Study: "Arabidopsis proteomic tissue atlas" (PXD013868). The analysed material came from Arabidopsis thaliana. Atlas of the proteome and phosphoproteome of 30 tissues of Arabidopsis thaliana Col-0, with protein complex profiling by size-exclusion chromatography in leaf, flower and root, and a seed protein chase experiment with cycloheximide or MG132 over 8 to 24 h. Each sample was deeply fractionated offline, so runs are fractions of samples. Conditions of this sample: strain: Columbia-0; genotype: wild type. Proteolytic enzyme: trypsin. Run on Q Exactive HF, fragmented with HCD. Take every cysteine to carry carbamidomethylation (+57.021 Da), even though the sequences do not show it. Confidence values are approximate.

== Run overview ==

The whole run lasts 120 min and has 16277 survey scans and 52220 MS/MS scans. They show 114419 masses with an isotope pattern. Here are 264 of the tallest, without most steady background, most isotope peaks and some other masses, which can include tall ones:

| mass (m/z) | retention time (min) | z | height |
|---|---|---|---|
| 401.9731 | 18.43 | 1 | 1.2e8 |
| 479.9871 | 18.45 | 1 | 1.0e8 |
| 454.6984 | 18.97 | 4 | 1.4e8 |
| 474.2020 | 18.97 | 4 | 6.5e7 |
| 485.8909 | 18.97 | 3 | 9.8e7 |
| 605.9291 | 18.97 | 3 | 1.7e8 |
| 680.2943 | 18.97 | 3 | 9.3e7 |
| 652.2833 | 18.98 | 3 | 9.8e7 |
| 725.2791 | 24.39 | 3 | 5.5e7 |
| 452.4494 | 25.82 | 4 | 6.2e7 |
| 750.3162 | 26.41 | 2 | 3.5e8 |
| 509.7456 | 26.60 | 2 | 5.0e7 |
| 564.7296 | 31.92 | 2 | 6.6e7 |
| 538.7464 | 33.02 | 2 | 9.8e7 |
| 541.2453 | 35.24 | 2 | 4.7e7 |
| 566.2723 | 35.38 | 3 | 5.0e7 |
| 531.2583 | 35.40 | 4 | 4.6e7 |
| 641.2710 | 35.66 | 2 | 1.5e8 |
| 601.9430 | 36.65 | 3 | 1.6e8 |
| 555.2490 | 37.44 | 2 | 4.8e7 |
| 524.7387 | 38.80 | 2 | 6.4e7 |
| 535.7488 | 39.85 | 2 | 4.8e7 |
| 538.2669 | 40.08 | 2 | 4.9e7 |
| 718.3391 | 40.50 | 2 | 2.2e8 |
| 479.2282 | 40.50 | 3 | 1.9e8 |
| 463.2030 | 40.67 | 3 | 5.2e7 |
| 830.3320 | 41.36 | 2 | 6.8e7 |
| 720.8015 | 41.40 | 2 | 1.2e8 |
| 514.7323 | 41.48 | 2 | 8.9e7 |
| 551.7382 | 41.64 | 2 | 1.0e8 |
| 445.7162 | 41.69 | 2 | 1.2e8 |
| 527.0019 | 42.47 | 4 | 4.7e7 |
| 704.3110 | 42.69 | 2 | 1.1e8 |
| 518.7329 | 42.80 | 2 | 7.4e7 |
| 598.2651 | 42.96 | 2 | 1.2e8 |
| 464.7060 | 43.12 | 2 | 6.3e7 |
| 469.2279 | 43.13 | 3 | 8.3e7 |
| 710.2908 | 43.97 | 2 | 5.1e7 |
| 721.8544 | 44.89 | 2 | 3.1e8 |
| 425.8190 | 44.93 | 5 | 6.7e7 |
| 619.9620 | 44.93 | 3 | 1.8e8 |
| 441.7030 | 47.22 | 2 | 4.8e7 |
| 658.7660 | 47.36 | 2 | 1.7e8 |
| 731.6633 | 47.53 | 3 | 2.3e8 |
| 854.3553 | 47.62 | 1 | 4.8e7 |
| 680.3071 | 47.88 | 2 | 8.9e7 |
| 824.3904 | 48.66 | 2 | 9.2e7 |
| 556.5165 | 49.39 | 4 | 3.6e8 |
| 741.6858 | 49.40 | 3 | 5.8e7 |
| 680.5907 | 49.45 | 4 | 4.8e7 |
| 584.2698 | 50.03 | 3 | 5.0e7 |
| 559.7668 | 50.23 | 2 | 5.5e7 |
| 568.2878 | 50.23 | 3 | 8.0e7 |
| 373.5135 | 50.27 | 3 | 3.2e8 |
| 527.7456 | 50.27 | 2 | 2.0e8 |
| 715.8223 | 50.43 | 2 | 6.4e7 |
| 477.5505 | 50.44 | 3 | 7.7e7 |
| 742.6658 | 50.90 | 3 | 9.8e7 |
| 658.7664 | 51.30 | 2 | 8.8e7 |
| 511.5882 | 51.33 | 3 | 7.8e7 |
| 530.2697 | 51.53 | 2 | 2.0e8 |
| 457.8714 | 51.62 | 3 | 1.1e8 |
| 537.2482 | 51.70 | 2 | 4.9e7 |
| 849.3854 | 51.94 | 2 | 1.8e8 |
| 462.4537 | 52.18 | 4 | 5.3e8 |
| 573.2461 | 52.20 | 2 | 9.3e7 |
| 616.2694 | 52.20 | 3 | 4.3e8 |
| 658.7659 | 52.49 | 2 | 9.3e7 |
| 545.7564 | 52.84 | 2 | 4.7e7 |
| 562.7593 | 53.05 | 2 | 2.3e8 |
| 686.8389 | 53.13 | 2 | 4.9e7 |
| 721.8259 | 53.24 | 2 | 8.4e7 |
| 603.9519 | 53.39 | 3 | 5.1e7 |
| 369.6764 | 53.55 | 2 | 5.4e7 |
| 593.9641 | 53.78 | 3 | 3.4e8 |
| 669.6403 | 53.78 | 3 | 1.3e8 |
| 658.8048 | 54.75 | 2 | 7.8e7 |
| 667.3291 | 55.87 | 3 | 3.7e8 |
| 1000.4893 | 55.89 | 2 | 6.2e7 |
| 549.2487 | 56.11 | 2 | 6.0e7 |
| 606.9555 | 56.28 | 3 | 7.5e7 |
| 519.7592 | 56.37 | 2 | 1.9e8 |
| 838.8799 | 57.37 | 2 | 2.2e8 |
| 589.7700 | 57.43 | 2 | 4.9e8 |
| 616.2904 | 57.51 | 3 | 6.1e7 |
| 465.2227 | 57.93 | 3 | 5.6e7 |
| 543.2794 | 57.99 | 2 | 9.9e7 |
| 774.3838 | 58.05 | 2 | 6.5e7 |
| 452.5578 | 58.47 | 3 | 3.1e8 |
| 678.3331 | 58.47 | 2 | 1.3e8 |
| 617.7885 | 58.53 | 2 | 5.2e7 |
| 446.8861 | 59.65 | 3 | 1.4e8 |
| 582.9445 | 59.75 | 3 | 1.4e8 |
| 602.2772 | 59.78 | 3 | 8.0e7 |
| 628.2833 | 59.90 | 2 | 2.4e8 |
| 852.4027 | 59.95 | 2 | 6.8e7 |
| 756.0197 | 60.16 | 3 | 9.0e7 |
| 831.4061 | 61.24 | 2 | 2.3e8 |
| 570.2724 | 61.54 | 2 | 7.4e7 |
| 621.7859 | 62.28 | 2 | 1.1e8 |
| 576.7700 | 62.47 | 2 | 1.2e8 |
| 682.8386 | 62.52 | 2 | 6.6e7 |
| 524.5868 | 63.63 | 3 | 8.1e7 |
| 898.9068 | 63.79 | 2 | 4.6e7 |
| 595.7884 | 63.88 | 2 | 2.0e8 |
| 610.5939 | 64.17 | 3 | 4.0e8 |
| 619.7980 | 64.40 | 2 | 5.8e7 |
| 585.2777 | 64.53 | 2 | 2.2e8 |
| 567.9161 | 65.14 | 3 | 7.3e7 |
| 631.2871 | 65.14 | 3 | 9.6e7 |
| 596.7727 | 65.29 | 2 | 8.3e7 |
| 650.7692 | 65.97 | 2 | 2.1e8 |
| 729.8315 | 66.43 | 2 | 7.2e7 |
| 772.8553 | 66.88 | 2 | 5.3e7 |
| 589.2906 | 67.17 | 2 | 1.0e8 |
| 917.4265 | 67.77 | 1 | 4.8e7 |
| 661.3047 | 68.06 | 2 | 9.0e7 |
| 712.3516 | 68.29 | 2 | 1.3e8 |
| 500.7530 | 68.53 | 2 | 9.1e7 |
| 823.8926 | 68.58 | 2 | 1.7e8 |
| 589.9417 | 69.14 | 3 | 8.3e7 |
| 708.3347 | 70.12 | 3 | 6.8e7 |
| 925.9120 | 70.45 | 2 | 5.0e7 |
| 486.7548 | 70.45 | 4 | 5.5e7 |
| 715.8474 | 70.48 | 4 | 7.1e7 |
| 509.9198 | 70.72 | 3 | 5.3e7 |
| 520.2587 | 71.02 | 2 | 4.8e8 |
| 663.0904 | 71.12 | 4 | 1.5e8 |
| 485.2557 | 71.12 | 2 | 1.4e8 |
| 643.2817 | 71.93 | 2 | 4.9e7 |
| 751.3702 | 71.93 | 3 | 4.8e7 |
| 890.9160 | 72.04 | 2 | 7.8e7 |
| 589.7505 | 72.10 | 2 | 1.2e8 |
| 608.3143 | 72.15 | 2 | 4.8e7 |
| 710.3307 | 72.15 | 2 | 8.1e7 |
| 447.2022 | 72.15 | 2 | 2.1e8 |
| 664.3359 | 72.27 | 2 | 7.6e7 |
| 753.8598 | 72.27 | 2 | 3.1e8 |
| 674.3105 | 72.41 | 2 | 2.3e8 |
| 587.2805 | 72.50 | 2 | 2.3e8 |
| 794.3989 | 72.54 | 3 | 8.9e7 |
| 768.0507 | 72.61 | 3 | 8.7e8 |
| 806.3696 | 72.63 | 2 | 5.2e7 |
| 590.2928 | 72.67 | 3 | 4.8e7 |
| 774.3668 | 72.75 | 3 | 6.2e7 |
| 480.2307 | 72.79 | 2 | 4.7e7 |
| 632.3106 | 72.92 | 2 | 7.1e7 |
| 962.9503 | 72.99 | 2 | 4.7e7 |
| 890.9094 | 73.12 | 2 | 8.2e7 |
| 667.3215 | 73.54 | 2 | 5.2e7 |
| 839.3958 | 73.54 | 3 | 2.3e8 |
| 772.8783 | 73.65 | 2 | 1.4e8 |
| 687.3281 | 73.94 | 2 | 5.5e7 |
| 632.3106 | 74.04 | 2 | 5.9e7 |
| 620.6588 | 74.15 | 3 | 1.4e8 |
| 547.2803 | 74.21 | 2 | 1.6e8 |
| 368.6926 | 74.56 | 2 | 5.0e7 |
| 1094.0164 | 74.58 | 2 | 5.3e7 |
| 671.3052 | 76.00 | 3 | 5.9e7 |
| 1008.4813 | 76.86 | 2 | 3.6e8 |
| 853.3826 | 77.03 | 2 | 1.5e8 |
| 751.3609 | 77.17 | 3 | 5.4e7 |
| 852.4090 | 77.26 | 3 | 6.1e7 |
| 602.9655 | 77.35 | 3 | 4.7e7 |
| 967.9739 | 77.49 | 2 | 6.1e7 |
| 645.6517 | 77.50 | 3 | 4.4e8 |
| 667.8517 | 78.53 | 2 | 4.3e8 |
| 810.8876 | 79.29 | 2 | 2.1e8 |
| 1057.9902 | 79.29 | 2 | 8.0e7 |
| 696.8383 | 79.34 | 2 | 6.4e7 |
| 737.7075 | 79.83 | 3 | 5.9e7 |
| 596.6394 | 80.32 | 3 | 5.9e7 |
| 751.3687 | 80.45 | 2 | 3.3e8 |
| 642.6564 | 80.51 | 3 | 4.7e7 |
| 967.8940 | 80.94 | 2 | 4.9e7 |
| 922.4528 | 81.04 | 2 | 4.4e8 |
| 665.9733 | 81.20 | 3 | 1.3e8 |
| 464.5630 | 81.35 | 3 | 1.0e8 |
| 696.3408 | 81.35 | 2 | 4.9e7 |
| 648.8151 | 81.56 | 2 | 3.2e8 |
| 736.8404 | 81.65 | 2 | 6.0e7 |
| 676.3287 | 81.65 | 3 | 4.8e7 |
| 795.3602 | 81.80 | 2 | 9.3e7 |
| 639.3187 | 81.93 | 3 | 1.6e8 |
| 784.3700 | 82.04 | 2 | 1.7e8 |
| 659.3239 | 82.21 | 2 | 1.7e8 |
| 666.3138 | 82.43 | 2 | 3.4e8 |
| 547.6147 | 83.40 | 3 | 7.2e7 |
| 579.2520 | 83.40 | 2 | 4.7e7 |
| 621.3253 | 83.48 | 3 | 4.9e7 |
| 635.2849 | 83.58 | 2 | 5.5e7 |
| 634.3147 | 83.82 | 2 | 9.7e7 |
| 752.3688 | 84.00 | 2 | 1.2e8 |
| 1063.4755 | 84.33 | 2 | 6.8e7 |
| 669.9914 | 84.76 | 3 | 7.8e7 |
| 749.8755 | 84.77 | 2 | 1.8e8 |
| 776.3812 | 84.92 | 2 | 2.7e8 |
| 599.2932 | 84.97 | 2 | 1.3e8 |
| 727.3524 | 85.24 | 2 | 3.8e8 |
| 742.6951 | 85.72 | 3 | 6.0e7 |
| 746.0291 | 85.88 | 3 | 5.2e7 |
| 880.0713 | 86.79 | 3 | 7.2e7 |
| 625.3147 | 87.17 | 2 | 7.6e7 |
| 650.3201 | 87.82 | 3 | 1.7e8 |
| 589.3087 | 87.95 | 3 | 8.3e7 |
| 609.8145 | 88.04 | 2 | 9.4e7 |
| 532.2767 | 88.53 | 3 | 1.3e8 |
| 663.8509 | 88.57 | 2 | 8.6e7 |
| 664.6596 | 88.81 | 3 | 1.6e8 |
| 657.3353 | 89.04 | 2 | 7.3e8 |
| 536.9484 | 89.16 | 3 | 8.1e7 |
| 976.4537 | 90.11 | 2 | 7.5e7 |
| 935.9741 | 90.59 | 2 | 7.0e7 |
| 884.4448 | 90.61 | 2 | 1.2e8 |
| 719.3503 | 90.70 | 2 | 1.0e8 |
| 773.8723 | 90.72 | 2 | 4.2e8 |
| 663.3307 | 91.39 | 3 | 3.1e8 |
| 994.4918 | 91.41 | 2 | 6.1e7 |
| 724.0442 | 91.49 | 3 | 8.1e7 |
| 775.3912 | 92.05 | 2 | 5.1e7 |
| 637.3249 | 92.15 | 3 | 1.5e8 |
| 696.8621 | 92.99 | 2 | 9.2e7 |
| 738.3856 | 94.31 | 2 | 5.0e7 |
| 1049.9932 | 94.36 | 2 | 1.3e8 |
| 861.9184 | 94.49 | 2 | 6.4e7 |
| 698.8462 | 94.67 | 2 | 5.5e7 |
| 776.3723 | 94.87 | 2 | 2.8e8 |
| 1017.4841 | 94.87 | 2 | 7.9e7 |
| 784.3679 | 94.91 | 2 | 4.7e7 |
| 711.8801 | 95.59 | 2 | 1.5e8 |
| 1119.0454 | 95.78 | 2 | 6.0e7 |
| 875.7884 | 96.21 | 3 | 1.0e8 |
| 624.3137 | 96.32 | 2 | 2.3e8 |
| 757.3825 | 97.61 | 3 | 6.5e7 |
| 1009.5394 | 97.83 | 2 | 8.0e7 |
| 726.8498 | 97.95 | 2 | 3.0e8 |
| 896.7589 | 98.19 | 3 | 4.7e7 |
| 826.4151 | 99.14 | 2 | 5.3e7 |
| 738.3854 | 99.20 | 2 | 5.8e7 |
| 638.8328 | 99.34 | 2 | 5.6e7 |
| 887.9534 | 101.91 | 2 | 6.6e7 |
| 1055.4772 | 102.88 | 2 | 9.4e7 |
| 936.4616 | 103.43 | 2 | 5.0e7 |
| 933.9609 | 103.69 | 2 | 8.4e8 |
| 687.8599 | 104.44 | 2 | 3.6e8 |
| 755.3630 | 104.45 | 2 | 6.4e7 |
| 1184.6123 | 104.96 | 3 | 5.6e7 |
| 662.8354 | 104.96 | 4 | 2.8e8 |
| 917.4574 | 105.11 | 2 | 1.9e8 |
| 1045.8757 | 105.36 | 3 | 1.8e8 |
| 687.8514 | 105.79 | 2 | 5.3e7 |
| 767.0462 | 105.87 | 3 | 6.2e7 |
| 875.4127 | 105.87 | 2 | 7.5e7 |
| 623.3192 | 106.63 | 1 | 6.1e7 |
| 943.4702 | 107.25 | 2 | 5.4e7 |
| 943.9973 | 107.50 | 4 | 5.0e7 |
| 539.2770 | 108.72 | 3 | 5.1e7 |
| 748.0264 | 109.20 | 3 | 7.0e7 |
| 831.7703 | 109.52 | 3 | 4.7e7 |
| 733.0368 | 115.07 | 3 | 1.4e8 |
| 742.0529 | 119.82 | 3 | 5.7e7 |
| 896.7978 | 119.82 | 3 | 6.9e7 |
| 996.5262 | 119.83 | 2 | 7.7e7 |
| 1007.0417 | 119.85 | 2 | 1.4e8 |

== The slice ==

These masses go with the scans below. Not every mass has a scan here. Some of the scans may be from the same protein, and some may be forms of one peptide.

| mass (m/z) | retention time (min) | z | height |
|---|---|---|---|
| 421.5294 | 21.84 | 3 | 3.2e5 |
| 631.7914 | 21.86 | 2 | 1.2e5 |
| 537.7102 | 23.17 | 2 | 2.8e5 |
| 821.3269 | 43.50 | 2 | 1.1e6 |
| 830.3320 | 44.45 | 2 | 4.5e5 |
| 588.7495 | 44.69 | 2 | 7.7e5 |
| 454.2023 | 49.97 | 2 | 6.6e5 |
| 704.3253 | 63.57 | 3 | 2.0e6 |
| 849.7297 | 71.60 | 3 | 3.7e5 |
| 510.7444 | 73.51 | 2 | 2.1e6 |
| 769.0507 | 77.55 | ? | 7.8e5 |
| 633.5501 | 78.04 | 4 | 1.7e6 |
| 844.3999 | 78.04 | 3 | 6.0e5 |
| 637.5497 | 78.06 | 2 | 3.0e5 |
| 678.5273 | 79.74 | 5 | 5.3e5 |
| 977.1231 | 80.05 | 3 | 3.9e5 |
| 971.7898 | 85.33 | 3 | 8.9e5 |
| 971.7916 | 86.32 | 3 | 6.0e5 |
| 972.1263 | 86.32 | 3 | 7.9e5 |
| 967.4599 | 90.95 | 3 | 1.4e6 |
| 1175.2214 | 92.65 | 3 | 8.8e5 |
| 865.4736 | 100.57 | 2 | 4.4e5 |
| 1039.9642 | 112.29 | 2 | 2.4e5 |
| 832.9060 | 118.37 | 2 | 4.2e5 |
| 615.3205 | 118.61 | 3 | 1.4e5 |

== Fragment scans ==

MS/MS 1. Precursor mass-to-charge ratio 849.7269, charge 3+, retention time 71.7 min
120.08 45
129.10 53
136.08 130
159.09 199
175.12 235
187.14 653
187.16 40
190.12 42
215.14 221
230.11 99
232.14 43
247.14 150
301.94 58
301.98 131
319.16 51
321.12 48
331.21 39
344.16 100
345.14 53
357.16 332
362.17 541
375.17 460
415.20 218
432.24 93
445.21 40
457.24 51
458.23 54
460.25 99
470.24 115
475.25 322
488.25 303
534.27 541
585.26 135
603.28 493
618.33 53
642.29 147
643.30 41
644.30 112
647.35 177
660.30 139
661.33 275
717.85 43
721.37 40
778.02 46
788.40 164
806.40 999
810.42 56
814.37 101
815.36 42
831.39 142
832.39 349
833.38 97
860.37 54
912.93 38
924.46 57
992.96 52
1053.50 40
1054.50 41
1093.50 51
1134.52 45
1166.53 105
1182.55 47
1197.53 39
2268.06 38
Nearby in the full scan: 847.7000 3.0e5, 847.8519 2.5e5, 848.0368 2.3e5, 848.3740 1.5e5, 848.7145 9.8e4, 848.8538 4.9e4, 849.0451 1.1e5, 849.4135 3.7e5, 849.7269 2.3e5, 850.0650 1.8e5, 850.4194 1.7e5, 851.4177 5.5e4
Best match: TIM[+15.9949]TVCHVYDKEENYIPFDR as its M+1 isotope [almost certain]
Assignments:
187.14  a2
534.27  y4
362.17  b3
488.25  internal NYIP
175.12  y1
215.14  b2
647.35  y5
136.08  imm(Y)
1166.53  y18++
344.16  b3-H2O
924.46  y7
810.42  y6
860.37  b14-NH3++
992.96  y15++
1182.55  y9
778.02  y18+++
1134.52  y18-CH4SO++
120.08  imm(F)
445.21  b4-H2O
1053.50  y8
912.93  y14++

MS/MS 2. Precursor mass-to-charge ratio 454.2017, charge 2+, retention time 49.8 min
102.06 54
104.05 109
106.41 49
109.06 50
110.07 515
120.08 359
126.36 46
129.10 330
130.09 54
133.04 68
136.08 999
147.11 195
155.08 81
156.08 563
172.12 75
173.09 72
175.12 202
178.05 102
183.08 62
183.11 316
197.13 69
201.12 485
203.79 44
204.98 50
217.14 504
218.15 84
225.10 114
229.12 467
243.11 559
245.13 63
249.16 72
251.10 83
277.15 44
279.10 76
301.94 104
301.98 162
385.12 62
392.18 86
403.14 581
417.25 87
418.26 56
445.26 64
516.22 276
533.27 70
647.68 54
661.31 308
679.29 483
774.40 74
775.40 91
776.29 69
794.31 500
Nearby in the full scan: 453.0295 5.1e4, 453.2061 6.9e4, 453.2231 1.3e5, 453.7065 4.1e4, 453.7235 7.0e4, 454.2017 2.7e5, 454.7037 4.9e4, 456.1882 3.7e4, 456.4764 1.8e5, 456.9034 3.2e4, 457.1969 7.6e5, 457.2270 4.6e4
Best match: IDYLCSH [almost certain]
Assignments:
136.08  imm(Y)
403.14  y3
156.08  y1
243.11  y2
110.07  imm(H)
794.31  y6
201.12  a2
679.29  y5
229.12  b2
516.22  y4
225.10  y2-H2O
392.18  b3
251.10  internal DY-CO
279.10  internal DY
249.16  internal YL-CO
776.29  y6-H2O
133.04  imm(C(cam))
385.12  y3-H2O
277.15  internal YL

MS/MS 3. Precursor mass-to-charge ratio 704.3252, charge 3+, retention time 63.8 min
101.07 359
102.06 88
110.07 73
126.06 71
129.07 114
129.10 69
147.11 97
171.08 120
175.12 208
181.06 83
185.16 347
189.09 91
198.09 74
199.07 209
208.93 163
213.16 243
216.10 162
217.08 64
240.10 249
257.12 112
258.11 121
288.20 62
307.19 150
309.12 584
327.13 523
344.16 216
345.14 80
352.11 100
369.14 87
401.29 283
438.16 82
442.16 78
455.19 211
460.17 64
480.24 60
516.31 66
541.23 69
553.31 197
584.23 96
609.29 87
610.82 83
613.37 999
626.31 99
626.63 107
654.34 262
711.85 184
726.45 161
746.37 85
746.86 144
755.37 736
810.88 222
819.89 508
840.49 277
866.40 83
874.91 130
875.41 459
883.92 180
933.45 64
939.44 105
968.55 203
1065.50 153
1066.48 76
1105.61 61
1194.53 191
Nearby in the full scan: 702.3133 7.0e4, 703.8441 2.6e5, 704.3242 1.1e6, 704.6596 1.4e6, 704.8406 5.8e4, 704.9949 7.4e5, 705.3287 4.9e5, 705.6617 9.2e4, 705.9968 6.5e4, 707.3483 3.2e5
Best match: ESQQESDSN[+0.9840]HQNLPDLIR [almost certain]
Assignments:
613.37  y5
755.37  y13++
327.13  b3-H2O
819.89  y14++
875.41  y15-NH3++
101.07  imm(Q)
401.29  y3
840.49  y7
654.34  y11++
240.10  internal QE-H2O
810.88  y14-H2O++
344.16  internal SQQ
455.19  b4-H2O
199.07  b2-H2O
175.12  y1
968.55  y8
553.31  y9++
711.85  y12++
883.92  y15++
216.10  internal SQ
726.45  y6
307.19  y5++
746.86  y13-NH3++
874.91  y15-H2O++
258.11  internal QE
257.12  internal QQ
939.44  y16-NH3++
584.23  b5-H2O
189.09  a2
102.06  a1
610.82  y10++
345.14  b3
198.09  internal SQ-H2O
110.07  imm(H)
516.31  y4
217.08  b2
460.17  internal QESD
288.20  y2
1105.61  y9

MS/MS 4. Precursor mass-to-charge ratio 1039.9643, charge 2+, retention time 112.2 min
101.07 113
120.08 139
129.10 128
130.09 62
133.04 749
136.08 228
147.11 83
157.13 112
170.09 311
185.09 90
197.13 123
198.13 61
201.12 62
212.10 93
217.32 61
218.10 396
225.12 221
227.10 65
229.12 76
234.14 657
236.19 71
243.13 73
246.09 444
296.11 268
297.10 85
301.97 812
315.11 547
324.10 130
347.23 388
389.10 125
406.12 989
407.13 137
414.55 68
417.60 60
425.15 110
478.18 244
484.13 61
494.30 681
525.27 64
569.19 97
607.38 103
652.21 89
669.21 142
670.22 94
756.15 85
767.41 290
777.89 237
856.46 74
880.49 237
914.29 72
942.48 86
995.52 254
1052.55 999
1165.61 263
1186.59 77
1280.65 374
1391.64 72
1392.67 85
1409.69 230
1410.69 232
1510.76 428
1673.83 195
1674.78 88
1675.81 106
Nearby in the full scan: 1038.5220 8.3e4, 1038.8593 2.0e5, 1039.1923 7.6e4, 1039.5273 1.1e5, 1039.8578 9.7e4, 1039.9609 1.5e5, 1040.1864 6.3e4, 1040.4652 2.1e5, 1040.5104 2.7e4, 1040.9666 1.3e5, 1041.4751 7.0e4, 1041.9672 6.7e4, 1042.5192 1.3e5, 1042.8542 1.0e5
Best match: NMCYTEDIGDLCIFLSK [almost certain]
Assignments:
1052.55  y9
406.12  b3
133.04  imm(C(cam))
494.30  y4
234.14  y2
246.09  b2
1510.76  y13
218.10  a2
347.23  y3
1280.65  y11
767.41  y6
296.11  internal CY-CO
1165.61  y10
995.52  y8
880.49  y7
1410.69  y12 13C
1409.69  y12
136.08  imm(Y)
1673.83  y14
120.08  imm(F)
324.10  internal CY
129.10  y1-H2O
389.10  b3-NH3
425.15  internal CYT
607.38  y5
569.19  b4
670.22  b5
652.21  b5-H2O
1392.67  y12-NH3
147.11  y1
229.12  internal DI
914.29  b7
130.09  y1-NH3
201.12  internal LS

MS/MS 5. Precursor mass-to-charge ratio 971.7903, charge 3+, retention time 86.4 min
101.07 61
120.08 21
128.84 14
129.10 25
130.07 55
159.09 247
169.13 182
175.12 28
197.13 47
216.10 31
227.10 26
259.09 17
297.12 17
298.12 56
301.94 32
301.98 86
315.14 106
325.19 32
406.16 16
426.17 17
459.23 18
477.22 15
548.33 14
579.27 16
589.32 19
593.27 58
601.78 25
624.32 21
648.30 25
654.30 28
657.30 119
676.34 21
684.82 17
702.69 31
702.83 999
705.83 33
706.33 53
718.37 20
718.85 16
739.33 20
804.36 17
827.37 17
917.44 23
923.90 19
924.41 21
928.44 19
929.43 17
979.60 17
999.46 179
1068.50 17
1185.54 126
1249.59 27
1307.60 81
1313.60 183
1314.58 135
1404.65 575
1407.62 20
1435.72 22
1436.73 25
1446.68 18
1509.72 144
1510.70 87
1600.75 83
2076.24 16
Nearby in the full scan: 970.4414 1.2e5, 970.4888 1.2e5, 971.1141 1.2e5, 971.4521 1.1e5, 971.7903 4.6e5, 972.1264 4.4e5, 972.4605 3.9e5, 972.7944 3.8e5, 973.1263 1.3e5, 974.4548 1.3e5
Best match: TNM[+15.9949]LVHDTAWQPVPPEEFESSPVMR [highly likely]
Assignments:
702.83  y12++
1404.65  y12
159.09  imm(W)
1313.60  b11
169.13  internal PV-CO
999.46  b9
1509.72  b13
1185.54  b10
657.30  b11++
315.14  internal WQ
1600.75  y14
1307.60  y11
101.07  imm(Q)
593.27  b10++
706.33  b12++ 13C
197.13  internal PV
705.83  b12++
325.19  internal QPV
216.10  b2
654.30  y11++
175.12  y1
227.10  internal PE
648.30  b11-H2O++
676.34  y6
120.08  imm(F)
589.32  y5
259.09  internal EE
827.37  b7
406.16  internal EEF

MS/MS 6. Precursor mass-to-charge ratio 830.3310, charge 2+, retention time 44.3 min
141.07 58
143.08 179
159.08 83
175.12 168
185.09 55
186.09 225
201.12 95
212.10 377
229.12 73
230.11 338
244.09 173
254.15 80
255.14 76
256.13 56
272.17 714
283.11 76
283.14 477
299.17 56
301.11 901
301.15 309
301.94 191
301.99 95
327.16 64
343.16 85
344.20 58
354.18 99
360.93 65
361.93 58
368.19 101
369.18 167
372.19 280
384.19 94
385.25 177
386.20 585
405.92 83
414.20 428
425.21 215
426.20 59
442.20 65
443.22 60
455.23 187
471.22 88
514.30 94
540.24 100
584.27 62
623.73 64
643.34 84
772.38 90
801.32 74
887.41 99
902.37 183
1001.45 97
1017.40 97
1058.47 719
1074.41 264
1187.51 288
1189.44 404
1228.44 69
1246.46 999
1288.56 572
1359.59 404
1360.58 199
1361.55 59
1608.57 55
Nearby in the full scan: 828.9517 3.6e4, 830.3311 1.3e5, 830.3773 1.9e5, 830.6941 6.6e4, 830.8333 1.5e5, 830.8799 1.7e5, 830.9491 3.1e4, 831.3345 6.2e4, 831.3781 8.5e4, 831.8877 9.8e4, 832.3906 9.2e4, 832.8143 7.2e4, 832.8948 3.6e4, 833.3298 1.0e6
Best match: GGADLGN[+0.9840]GDTTCDSYR [about even]
Assignments:
1246.46  y11
301.11  b4
386.20  a5
414.20  b5
1189.44  y10
1074.41  y9
186.09  b3
425.21  y3
902.37  y7
244.09  internal GAD
175.12  y1
540.24  y4
1017.40  y8
471.22  b6
343.16  internal LGN[+0.9840]G
283.11  b4-H2O
801.32  y6
1228.44  y11-H2O
623.73  y11++

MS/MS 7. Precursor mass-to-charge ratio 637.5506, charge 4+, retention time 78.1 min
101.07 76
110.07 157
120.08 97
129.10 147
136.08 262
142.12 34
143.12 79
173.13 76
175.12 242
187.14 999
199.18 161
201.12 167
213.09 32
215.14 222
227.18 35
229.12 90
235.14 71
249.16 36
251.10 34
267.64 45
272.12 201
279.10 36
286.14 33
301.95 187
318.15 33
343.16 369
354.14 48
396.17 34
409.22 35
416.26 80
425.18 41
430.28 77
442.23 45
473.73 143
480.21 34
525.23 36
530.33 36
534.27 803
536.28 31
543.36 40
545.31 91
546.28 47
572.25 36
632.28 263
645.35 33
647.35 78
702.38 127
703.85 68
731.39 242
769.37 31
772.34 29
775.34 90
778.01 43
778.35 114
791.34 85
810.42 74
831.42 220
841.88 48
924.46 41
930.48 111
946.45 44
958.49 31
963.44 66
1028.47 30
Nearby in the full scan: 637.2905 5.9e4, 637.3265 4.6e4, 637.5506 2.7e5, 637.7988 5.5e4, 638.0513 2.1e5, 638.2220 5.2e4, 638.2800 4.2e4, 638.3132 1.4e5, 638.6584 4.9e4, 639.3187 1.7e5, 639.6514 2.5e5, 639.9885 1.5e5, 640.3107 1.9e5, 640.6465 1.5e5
Best match: TIM[+15.9949]TVCHVYDKEENYIPFDR as its M+1 isotope [highly likely]
Assignments:
187.14  a2
534.27  y4
136.08  imm(Y)
175.12  y1
215.14  b2
201.12  internal TV
110.07  imm(H)
778.35  y18+++ 13C
120.08  imm(F)
647.35  y5
173.13  internal TV-CO
810.42  y6
267.64  y4++
778.01  y18+++
924.46  y7
279.10  internal YD
251.10  internal YD-CO

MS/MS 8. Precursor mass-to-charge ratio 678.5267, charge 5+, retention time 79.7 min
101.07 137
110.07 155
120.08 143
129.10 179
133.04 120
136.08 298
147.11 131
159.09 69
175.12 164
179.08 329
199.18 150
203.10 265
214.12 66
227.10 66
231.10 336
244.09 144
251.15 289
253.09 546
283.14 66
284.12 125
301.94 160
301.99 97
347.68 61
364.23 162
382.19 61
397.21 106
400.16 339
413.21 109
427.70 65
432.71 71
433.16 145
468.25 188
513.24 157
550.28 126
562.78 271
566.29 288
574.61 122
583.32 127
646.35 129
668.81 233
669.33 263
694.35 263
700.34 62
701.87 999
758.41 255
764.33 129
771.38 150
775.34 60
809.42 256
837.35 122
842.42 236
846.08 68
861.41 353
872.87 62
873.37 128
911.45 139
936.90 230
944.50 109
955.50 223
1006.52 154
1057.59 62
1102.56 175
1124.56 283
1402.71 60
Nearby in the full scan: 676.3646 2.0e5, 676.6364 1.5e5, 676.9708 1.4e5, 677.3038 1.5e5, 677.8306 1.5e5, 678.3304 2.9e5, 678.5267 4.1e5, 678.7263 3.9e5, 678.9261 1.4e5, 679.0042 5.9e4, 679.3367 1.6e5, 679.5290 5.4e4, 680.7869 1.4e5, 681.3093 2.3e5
Best match: HLISDQCTGDRNEM[+15.9949]AQLPEGITELLHHEK as its M+1 isotope [highly likely]
Assignments:
701.87  y12++
251.15  b2
566.29  b5
694.35  b6
758.41  y13++
936.90  b16++
468.25  y12+++
129.10  y1-H2O
364.23  b3
110.07  imm(H)
1006.52  y8
101.07  imm(Q)
147.11  y1
873.37  b15++ 13C
550.28  y4
284.12  internal PEG
837.35  b14++
133.04  imm(C(cam))
413.21  y3
397.21  internal LPEG
427.70  b7++
872.87  b15++
347.68  b6++

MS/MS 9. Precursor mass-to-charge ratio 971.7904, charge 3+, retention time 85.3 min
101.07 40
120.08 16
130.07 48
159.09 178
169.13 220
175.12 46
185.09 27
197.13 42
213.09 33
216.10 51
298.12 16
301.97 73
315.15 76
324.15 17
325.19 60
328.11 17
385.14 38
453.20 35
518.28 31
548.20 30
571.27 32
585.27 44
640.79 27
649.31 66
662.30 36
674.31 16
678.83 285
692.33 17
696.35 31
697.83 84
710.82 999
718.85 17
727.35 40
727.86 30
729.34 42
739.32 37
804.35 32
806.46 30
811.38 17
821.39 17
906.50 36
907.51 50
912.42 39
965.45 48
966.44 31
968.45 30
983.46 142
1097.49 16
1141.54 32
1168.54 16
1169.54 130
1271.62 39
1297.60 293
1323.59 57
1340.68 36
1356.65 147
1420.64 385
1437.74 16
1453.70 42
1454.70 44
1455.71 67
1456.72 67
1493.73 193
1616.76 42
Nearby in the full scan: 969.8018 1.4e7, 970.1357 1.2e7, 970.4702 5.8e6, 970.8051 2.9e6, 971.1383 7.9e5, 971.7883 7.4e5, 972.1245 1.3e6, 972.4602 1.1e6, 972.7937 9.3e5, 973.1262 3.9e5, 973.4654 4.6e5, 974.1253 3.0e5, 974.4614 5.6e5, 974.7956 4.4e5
Best match: TNMLVHDTAWQPVPPEEFESSPVM[+15.9949]R [almost certain]
Assignments:
710.82  y12++
1420.64  y12
1297.60  b11
678.83  y12-CH4SO++
169.13  internal PV-CO
1493.73  b13
159.09  imm(W)
1356.65  y12-CH4SO
983.46  b9
1169.54  b10
697.83  b12++
315.15  internal WQ
1456.72  y13-CH4SO 13C
1455.71  y13-CH4SO
649.31  b11++
325.19  internal QPV
1323.59  y11
216.10  b2
965.45  b9-H2O
175.12  y1
585.27  b10++
197.13  internal PV
1616.76  y14
101.07  imm(Q)
912.42  b8
662.30  y11++
453.20  internal PPEE
804.35  y7-NH3
1141.54  a10
518.28  y4
696.35  b6
966.44  b9-NH3
968.45  y8
640.79  b11-NH3++
185.09  internal SP
811.38  b7
821.39  y7
692.33  y6
324.15  internal PPE
120.08  imm(F)
1097.49  y9

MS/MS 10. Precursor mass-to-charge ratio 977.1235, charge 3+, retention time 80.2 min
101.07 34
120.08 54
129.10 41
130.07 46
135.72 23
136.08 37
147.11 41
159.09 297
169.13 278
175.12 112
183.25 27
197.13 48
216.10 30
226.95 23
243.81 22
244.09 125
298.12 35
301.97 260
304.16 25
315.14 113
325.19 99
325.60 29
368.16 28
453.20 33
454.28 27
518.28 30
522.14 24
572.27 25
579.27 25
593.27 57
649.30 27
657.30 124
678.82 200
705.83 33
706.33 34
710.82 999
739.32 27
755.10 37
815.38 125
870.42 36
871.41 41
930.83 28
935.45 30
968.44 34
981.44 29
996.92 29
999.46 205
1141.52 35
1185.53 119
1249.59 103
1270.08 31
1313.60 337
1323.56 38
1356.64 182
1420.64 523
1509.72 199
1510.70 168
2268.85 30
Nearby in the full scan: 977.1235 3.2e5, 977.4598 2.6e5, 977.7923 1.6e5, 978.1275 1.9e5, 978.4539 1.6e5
Relative to scan 9, the neutral mass is about 16.00 Da heavier. Shared peaks include scan 9's b2, y1, y4, y8, y12 and y12++. Shifted by that mass, divided by the ion's charge: scan 9's b9 to 999.46, b10 to 1185.53, b10++ to 593.27, b11 to 1313.60, b11++ to 657.30.
Best match: TNM[+15.9949]LVHDTAWQPVPPEEFESSPVM[+15.9949]R [highly likely]
Assignments:
710.82  y12++
1420.64  y12
1313.60  b11
159.09  imm(W)
169.13  internal PV-CO
999.46  b9
678.82  y12-CH4SO++
1509.72  b13
1356.64  y12-CH4SO
657.30  b11++
1185.53  b10
315.14  internal WQ
175.12  y1
1249.59  b11-CH4SO
325.19  internal QPV
593.27  b10++
120.08  imm(F)
197.13  internal PV
968.44  y8
706.33  b12++ 13C
101.07  imm(Q)
705.83  b12++
453.20  internal PPEE
935.45  b9-CH4SO
518.28  y4
216.10  b2

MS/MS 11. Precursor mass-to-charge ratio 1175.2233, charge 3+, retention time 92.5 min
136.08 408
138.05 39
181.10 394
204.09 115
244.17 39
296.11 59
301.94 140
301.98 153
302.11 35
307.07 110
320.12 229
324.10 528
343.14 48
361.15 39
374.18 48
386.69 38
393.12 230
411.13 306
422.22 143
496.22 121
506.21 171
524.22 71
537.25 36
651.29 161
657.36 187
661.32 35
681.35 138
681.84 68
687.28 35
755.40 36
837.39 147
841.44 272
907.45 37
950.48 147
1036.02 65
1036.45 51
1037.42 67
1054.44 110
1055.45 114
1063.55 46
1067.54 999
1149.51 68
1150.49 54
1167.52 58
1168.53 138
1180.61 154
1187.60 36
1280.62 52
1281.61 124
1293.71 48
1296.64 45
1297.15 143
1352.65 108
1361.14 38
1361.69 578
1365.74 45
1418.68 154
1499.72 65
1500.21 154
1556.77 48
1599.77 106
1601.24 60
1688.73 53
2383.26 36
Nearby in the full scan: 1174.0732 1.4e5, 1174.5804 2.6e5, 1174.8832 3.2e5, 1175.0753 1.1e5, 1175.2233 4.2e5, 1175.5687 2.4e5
Best match: YCSLYDQGYTSIGSIHDTVPNSLLSVNDTSSK as its M+2 isotope [highly likely]
Assignments:
1361.69  y13
324.10  b2
136.08  imm(Y)
411.13  b3
393.12  b3-H2O
506.21  b4-H2O
651.29  y6
1500.21  y28++ 13C
837.39  y8
950.48  y9
1297.15  y25++ 13C
422.22  y4
681.35  y13++
1168.53  precursor-H2O+++
496.22  a4
1599.77  y30++
524.22  b4
1036.02  y20++
1499.72  y28++
1601.24  b29++
296.11  a2
343.14  internal CSL-H2O
1296.64  y25++
361.15  internal CSL
907.45  y17++
537.25  y5
687.28  b5

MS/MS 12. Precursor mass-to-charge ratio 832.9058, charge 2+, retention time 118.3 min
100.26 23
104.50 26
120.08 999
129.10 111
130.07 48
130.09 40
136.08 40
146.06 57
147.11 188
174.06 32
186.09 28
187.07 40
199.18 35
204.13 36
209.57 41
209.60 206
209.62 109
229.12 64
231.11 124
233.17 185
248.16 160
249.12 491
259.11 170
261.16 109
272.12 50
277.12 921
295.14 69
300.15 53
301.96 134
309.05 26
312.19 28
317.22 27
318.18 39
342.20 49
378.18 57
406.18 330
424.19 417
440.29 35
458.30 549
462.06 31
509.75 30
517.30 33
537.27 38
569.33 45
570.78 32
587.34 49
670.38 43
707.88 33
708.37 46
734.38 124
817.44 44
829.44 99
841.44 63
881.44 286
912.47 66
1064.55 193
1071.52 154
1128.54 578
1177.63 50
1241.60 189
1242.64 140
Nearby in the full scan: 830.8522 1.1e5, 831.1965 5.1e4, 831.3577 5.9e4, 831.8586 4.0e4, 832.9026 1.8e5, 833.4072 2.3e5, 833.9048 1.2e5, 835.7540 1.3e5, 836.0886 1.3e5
Best match: EFFLGW[+3.9949]FM[+15.9949]EPLTK [highly likely]
Assignments:
120.08  imm(F)
277.12  b2
1128.54  y9
458.30  y4
249.12  a2
424.19  b3
406.18  b3-H2O
881.44  y7
1064.55  y9-CH4SO
147.11  y1
233.17  internal FL-CO
259.11  b2-H2O
248.16  y2
1071.52  y8
734.38  y6
129.10  y1-H2O
261.16  internal FL
295.14  internal FF
1177.63  y10-CH4SO
587.34  y5
569.33  y5-H2O
817.44  y7-CH4SO
670.38  y6-CH4SO
130.09  y1-NH3
318.18  internal FLG
537.27  b4
440.29  y4-H2O
312.19  internal PLT

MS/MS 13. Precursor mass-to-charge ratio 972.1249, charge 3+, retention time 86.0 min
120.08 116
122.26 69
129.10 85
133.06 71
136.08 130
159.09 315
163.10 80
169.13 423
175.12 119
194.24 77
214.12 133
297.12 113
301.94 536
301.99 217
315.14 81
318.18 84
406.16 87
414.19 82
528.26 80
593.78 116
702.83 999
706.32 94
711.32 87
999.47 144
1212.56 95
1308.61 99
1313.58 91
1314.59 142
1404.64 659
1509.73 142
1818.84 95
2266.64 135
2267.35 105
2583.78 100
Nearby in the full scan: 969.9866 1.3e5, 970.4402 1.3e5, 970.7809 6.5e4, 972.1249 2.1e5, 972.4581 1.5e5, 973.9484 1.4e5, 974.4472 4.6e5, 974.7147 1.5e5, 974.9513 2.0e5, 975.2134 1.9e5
Best match: TNM[+15.9949]LVHDTAWQPVPPEEFESSPVMR as its M+1 isotope [about even]; else TNM[+15.9949]LVHDTAWQ[+0.9840]PVPPEEFESSPVMR [less likely]
Deamidation and a 13C precursor both add about 1 Da.
Assignments under the best match:
702.83  y12++
1404.64  y12
159.09  imm(W)
999.47  b9
1314.59  b11 13C
1509.73  b13
175.12  y1
120.08  imm(F)
1313.58  b11
406.16  internal EEF
414.19  b7++
315.14  internal WQ

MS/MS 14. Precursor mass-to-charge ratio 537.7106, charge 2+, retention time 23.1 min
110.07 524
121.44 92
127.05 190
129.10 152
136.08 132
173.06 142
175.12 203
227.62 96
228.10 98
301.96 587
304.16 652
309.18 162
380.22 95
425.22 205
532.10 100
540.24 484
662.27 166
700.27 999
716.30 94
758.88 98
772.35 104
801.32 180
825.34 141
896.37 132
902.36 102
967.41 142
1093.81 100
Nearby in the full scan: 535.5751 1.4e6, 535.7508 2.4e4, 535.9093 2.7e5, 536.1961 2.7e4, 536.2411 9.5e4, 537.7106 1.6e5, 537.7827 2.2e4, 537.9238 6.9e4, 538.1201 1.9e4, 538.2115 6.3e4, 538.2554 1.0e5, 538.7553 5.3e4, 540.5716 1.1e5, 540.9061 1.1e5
Best match: GDTTCDSYR [almost certain]
Assignments:
700.27  y5
540.24  y4
425.22  y3
175.12  y1
801.32  y6
173.06  b2
136.08  imm(Y)
902.36  y7

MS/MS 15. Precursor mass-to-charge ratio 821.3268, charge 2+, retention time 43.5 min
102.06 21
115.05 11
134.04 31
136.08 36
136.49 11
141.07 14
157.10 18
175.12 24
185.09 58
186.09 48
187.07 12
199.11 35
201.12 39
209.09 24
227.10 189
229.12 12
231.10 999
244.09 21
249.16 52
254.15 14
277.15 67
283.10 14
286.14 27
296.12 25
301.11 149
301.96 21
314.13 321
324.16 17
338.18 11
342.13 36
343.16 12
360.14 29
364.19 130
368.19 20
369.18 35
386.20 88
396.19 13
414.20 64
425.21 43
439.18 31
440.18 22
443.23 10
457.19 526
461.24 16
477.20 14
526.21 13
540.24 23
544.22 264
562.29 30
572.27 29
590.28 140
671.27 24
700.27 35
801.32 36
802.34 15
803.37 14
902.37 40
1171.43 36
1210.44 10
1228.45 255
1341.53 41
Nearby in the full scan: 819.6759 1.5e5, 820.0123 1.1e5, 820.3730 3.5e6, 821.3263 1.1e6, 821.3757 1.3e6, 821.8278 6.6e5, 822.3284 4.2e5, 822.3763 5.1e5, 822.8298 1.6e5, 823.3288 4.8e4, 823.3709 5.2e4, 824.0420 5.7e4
Relative to scan 14, this peptide measures about 567.23 Da heavier. The peaks in common include that scan's y1, y3, y4, y5, y6 and y7.
Best match: GGADLGN[-17.0265]GDTTCDSYR [more likely than not]
Assignments:
1228.45  y11
301.11  b4
386.20  a5
414.20  b5
186.09  b3
425.21  y3
1341.53  y12
902.37  y7
801.32  y6
1171.43  y10
136.08  imm(Y)
700.27  y5
286.14  internal DLG
671.27  y12++
175.12  y1
540.24  y4
244.09  internal GAD
283.10  b4-H2O
396.19  b5-H2O
115.05  b2
338.18  y2
1210.44  y11-H2O

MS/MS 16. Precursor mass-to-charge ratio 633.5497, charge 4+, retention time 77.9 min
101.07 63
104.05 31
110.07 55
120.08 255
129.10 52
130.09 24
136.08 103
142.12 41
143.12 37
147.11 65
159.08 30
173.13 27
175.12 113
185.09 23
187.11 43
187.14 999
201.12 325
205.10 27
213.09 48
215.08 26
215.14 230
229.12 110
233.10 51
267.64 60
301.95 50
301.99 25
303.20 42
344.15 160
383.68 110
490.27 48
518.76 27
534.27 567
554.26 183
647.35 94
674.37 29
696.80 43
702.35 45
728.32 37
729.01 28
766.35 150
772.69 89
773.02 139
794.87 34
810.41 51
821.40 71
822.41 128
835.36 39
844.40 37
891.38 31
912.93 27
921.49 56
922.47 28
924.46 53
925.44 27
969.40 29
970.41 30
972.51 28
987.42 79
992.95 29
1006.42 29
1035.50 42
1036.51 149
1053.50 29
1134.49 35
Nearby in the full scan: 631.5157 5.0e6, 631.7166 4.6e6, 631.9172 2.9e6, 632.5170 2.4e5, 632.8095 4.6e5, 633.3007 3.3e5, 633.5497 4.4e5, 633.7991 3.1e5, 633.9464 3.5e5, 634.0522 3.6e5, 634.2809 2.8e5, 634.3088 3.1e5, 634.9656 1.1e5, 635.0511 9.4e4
Best match: TIMTVCHVYDKEENYIPFDR as its M+1 isotope [almost certain]
Assignments:
187.14  a2
534.27  y4
201.12  internal TV
120.08  imm(F)
215.14  b2
1036.51  y8-H2O 13C
773.02  y18+++ 13C
175.12  y1
136.08  imm(Y)
647.35  y5
772.69  y18+++
267.64  y4++
110.07  imm(H)
924.46  y7
810.41  y6
233.10  internal MT
1035.50  y8-H2O
844.40  y13++
794.87  y12++
104.05  imm(M)
1053.50  y8
992.95  y15++
729.01  y17+++
205.10  internal MT-CO
173.13  internal TV-CO
912.93  y14++
215.08  internal MT-H2O

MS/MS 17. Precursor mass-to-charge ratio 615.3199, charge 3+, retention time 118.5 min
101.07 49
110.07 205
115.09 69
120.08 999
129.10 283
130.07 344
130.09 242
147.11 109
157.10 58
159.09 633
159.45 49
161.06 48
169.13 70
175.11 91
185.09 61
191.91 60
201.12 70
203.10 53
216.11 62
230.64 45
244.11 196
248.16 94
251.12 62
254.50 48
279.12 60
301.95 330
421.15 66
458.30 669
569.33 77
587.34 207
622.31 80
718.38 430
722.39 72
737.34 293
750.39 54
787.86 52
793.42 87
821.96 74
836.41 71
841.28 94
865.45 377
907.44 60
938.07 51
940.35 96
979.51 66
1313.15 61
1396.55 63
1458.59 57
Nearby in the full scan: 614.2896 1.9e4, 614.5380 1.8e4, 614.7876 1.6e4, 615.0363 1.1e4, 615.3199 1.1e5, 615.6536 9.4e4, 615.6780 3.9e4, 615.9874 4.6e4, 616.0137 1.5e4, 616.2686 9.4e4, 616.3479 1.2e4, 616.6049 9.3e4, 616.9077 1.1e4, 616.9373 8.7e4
Relative to scan 12, the neutral mass is about 179.14 Da heavier. The peaks in common include that scan's y1, y2, y4 and y5.
Best match: AKEFFLGWFMEPLTK [almost certain]
Assignments:
120.08  imm(F)
458.30  y4
159.09  imm(W)
718.38  y6
865.45  y7
129.10  y1-H2O
130.09  y1-NH3
587.34  y5
244.11  internal GW
147.11  y1
248.16  y2
793.42  b7
569.33  y5-H2O
979.51  b8
216.11  internal GW-CO
251.12  internal FM-CO
279.12  internal FM
Probably mixed in: CENHNADVAVDFYHR/3 at m/z 616.27, with y4 622.31, y5 737.34, y6 836.41, y7 907.44

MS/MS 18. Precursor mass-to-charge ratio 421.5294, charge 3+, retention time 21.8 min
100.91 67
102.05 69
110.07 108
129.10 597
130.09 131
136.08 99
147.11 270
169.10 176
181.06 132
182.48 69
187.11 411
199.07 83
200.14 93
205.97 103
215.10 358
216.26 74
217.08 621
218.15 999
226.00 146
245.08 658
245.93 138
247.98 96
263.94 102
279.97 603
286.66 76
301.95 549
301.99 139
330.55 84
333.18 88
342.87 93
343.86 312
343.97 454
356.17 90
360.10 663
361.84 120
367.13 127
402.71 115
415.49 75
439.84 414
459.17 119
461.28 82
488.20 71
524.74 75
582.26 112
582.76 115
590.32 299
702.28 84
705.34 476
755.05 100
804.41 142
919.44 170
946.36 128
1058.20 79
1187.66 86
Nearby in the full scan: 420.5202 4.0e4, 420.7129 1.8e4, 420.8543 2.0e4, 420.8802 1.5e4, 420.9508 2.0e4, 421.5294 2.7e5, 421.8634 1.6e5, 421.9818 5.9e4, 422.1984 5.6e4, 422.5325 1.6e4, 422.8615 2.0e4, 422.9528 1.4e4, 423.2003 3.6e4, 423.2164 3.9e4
Best match: VDEDVDEKDAK [almost certain]
Assignments:
218.15  y2
360.10  internal DED
129.10  y1-H2O
705.34  y6
187.11  a2
215.10  b2
590.32  y5
147.11  y1
919.44  y8
804.41  y7
130.09  y1-NH3
459.17  b4
582.76  y10++ 13C
402.71  y7++
582.26  y10++
200.14  y2-H2O
333.18  y3
461.28  y4
286.66  y5-H2O++
524.74  y9++
102.05  imm(E)

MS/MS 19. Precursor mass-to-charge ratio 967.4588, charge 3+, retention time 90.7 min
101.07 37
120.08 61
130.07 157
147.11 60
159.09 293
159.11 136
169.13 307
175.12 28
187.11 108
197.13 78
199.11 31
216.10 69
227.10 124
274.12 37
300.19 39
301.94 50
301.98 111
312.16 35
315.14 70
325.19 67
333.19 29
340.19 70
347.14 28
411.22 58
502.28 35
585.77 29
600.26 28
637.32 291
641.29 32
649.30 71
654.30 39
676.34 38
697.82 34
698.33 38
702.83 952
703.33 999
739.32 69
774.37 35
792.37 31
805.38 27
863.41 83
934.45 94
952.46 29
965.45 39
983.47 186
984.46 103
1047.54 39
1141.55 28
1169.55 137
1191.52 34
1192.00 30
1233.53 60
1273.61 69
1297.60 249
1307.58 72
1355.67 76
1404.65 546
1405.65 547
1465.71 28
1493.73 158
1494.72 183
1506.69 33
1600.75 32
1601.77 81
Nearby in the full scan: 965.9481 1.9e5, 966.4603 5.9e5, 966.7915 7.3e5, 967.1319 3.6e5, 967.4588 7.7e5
Best match: TNMLVHDTAWQPVPPEEFESSPVMR as its M+3 isotope [almost certain]
Assignments:
703.33  y12++ 13C
702.83  y12++
1405.65  y12 13C
1404.65  y12
169.13  internal PV-CO
159.09  imm(W)
1297.60  b11
983.47  b9
1494.72  b13 13C
1493.73  b13
1169.55  b10
227.10  internal PE
984.46  y17-H2O++
934.45  y8-H2O
197.13  internal PV
1307.58  y11
649.30  b11++
315.14  internal WQ
216.10  b2
325.19  internal QPV
120.08  imm(F)
965.45  b9-H2O
654.30  y11++
676.34  y6
101.07  imm(Q)
502.28  y4
697.82  b12++
1600.75  y14
792.37  y14-NH3++
199.11  internal PE-CO
952.46  y8
1141.55  a10
175.12  y1
347.14  b3
1465.71  a13
600.26  internal PPEEF
805.38  y7

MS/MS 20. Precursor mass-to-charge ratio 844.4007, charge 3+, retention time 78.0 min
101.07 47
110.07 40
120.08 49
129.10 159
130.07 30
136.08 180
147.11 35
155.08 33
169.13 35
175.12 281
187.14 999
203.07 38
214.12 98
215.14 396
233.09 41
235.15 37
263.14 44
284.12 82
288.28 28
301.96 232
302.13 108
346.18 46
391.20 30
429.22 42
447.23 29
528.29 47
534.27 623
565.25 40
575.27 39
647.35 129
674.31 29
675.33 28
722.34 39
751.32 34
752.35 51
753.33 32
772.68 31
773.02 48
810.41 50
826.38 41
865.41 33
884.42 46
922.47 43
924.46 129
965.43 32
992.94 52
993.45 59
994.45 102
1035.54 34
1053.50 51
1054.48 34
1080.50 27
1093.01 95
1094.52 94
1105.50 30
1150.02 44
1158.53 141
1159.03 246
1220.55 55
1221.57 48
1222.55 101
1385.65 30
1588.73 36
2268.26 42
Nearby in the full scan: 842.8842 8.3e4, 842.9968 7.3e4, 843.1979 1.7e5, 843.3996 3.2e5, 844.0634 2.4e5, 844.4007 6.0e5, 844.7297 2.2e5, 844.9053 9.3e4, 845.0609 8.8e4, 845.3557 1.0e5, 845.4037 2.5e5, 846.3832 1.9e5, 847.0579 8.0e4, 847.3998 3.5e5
Best match: TIMTVCHVYDKEENYIPFDR as its M+1 isotope [almost certain]
Assignments:
187.14  a2
534.27  y4
215.14  b2
175.12  y1
1159.03  y18++ 13C
136.08  imm(Y)
1158.53  y18++
647.35  y5
924.46  y7
1093.01  y17++
1220.55  b10
992.94  y15++
1053.50  y8
810.41  y6
120.08  imm(F)
528.29  b5-H2O
346.18  b3
263.14  internal VY
1150.02  y18-NH3++
429.22  b4-H2O
233.09  internal MT
110.07  imm(H)
235.15  internal VY-CO
1588.73  y12
1105.50  b9
391.20  internal NYI
447.23  b4

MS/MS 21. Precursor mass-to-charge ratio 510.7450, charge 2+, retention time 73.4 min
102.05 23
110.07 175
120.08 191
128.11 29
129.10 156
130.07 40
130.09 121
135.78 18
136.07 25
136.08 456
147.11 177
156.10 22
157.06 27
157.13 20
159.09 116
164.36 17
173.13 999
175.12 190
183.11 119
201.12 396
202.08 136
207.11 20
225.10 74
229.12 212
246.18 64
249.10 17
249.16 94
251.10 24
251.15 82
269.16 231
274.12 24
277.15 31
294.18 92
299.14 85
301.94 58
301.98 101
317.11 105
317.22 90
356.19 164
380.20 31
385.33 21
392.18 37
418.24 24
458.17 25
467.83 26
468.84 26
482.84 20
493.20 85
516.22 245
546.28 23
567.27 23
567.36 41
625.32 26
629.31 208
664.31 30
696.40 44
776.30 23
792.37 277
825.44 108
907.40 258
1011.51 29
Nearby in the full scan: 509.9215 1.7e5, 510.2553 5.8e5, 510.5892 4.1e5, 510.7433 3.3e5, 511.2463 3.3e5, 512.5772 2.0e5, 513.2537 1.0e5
Compared with scan 2, the neutral mass is about 113.09 Da heavier. Recurring here: scan 2's b2 and b3. Moved by the same mass: that scan's y1 to 269.16 (y2 here), y2 to 356.19 (y3 here), y3 to 516.22 (y4 here), y4 to 629.31 (y5 here), y5 to 792.37 (y6 here).
Best match: IDYLCSHL [almost certain]
Assignments:
136.08  imm(Y)
201.12  a2
792.37  y6
907.40  y7
516.22  y4
269.16  y2
229.12  b2
629.31  y5
110.07  imm(H)
356.19  y3
251.15  y2-H2O
392.18  b3

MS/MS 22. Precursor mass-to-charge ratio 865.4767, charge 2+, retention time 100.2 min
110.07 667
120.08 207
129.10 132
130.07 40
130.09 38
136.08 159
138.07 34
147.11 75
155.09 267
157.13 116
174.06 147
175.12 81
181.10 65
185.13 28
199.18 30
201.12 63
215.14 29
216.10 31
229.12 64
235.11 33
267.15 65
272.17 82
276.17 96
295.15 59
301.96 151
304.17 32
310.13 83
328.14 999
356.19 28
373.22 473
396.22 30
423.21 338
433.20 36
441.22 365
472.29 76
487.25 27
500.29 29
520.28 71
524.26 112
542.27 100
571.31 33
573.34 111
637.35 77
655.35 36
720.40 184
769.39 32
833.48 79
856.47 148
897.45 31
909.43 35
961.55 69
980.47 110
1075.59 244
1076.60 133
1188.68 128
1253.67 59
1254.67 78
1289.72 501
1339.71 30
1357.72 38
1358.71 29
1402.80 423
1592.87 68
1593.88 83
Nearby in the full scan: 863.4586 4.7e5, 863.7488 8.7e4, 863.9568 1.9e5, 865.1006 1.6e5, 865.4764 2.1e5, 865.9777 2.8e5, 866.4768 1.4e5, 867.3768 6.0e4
Best match: HW[+3.9949]ITINQLFTVPTR [highly likely]
Assignments:
328.14  b2
110.07  imm(H)
1289.72  y11
373.22  y3
1402.80  y12
441.22  b3
423.21  b3-H2O
1075.59  y9
120.08  imm(F)
720.40  y6
856.47  precursor-H2O++
1188.68  y10
524.26  b4-H2O
573.34  y5
542.27  b4
276.17  y2
310.13  b2-H2O
1593.88  y13 13C
175.12  y1
833.48  y7
637.35  b5-H2O
472.29  y4
961.55  y8
1592.87  y13
201.12  internal TV
1357.72  b11
655.35  b5
769.39  b6
304.17  internal W[+3.9949]I
897.45  b7
1339.71  b11-H2O
215.14  internal IT
356.19  y3-NH3

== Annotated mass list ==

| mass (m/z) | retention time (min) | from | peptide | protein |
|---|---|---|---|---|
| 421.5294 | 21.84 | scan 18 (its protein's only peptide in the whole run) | VDEDVDEKDAK | Pre-mRNA-splicing factor (B3H6J5) (rests on one peptide) |
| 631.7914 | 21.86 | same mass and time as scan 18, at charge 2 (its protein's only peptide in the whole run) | VDEDVDEKDAK | Pre-mRNA-splicing factor (B3H6J5) (rests on one peptide) |
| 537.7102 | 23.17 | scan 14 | GDTTCDSYR | TGG2 |
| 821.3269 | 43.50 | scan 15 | GGADLGN[-17.0265]GDTTCDSYR (uncertain) | TGG2, if the peptide is right |
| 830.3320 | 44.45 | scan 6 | GGADLGN[+0.9840]GDTTCDSYR (only a guess) | TGG2, if the peptide is right |
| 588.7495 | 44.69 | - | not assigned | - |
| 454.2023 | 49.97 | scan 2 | IDYLCSH | TGG2 (or a close relative) |
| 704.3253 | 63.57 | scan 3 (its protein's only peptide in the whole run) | ESQQESDSN[+0.9840]HQNLPDLIR | EIF4B2 (rests on one peptide) |
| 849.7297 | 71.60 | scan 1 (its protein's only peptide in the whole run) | TIM[+15.9949]TVCHVYDKEENYIPFDR as its M+1 isotope | FAD6 (rests on one peptide) |
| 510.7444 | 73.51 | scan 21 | IDYLCSHL | TGG2 (or a close relative) |
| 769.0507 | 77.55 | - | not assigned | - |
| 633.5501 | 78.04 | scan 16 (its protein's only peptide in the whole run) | TIMTVCHVYDKEENYIPFDR as its M+1 isotope | FAD6 (rests on one peptide) |
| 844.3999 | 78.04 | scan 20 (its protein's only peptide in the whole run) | TIMTVCHVYDKEENYIPFDR as its M+1 isotope | FAD6 (rests on one peptide) |
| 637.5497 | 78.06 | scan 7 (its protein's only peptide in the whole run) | TIM[+15.9949]TVCHVYDKEENYIPFDR as its M+1 isotope | FAD6 (rests on one peptide) |
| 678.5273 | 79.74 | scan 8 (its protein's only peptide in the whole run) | HLISDQCTGDRNEM[+15.9949]AQLPEGITELLHHEK as its M+1 isotope | FAD synthase (A0A5S9Y1A7) (rests on one peptide) |
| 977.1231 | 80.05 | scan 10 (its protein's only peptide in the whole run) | TNM[+15.9949]LVHDTAWQPVPPEEFESSPVM[+15.9949]R | FAD6 (rests on one peptide) |
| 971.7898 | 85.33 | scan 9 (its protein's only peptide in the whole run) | TNMLVHDTAWQPVPPEEFESSPVM[+15.9949]R | FAD6 (rests on one peptide) |
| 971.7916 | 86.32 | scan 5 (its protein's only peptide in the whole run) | TNM[+15.9949]LVHDTAWQPVPPEEFESSPVMR | FAD6 (rests on one peptide) |
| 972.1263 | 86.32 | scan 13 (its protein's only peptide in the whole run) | TNM[+15.9949]LVHDTAWQPVPPEEFESSPVMR as its M+1 isotope (only a guess) | FAD6, if the peptide is right (rests on one peptide) |
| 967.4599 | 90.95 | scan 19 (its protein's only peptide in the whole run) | TNMLVHDTAWQPVPPEEFESSPVMR as its M+3 isotope | FAD6 (rests on one peptide) |
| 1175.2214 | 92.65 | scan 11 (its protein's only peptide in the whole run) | YCSLYDQGYTSIGSIHDTVPNSLLSVNDTSSK as its M+2 isotope | FAD synthase (A0A5S9Y1A7) (rests on one peptide) |
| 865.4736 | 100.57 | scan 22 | HW[+3.9949]ITINQLFTVPTR | TGG2 |
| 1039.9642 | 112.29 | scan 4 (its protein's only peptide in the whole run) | NMCYTEDIGDLCIFLSK | KIB1-4 beta-propeller domain-containing protein (A0A5S9SSX7) (rests on one peptide) |
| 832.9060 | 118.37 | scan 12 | EFFLGW[+3.9949]FM[+15.9949]EPLTK | TGG2 (or a close relative) |
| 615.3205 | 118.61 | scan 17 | AKEFFLGWFMEPLTK | TGG2 |

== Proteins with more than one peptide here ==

- Scans 1, 5, 7, 9, 10, 16, 19 and 20: 2 peptides of Omega-6 fatty acid desaturase, chloroplastic (FAD6, P46312). These scans cover residues 214-238 and 408-427 of its 448 residues. Scan 13 may belong here too.
- Scans 2, 12, 14, 17, 21 and 22: 6 peptides of Myrosinase 2 (TGG2, Q9C5C2). These scans cover residues 99-107, 211-224, 307-321 and 452-459 of its 547 residues. 3 of the peptides could also come from a close relative. Scans 6 and 15 may belong here too.
- Scans 8 and 11: 2 peptides of FAD synthase (C24_LOCUS21036, A0A5S9Y1A7). These scans cover residues 182-213 and 353-381 of its 497 residues.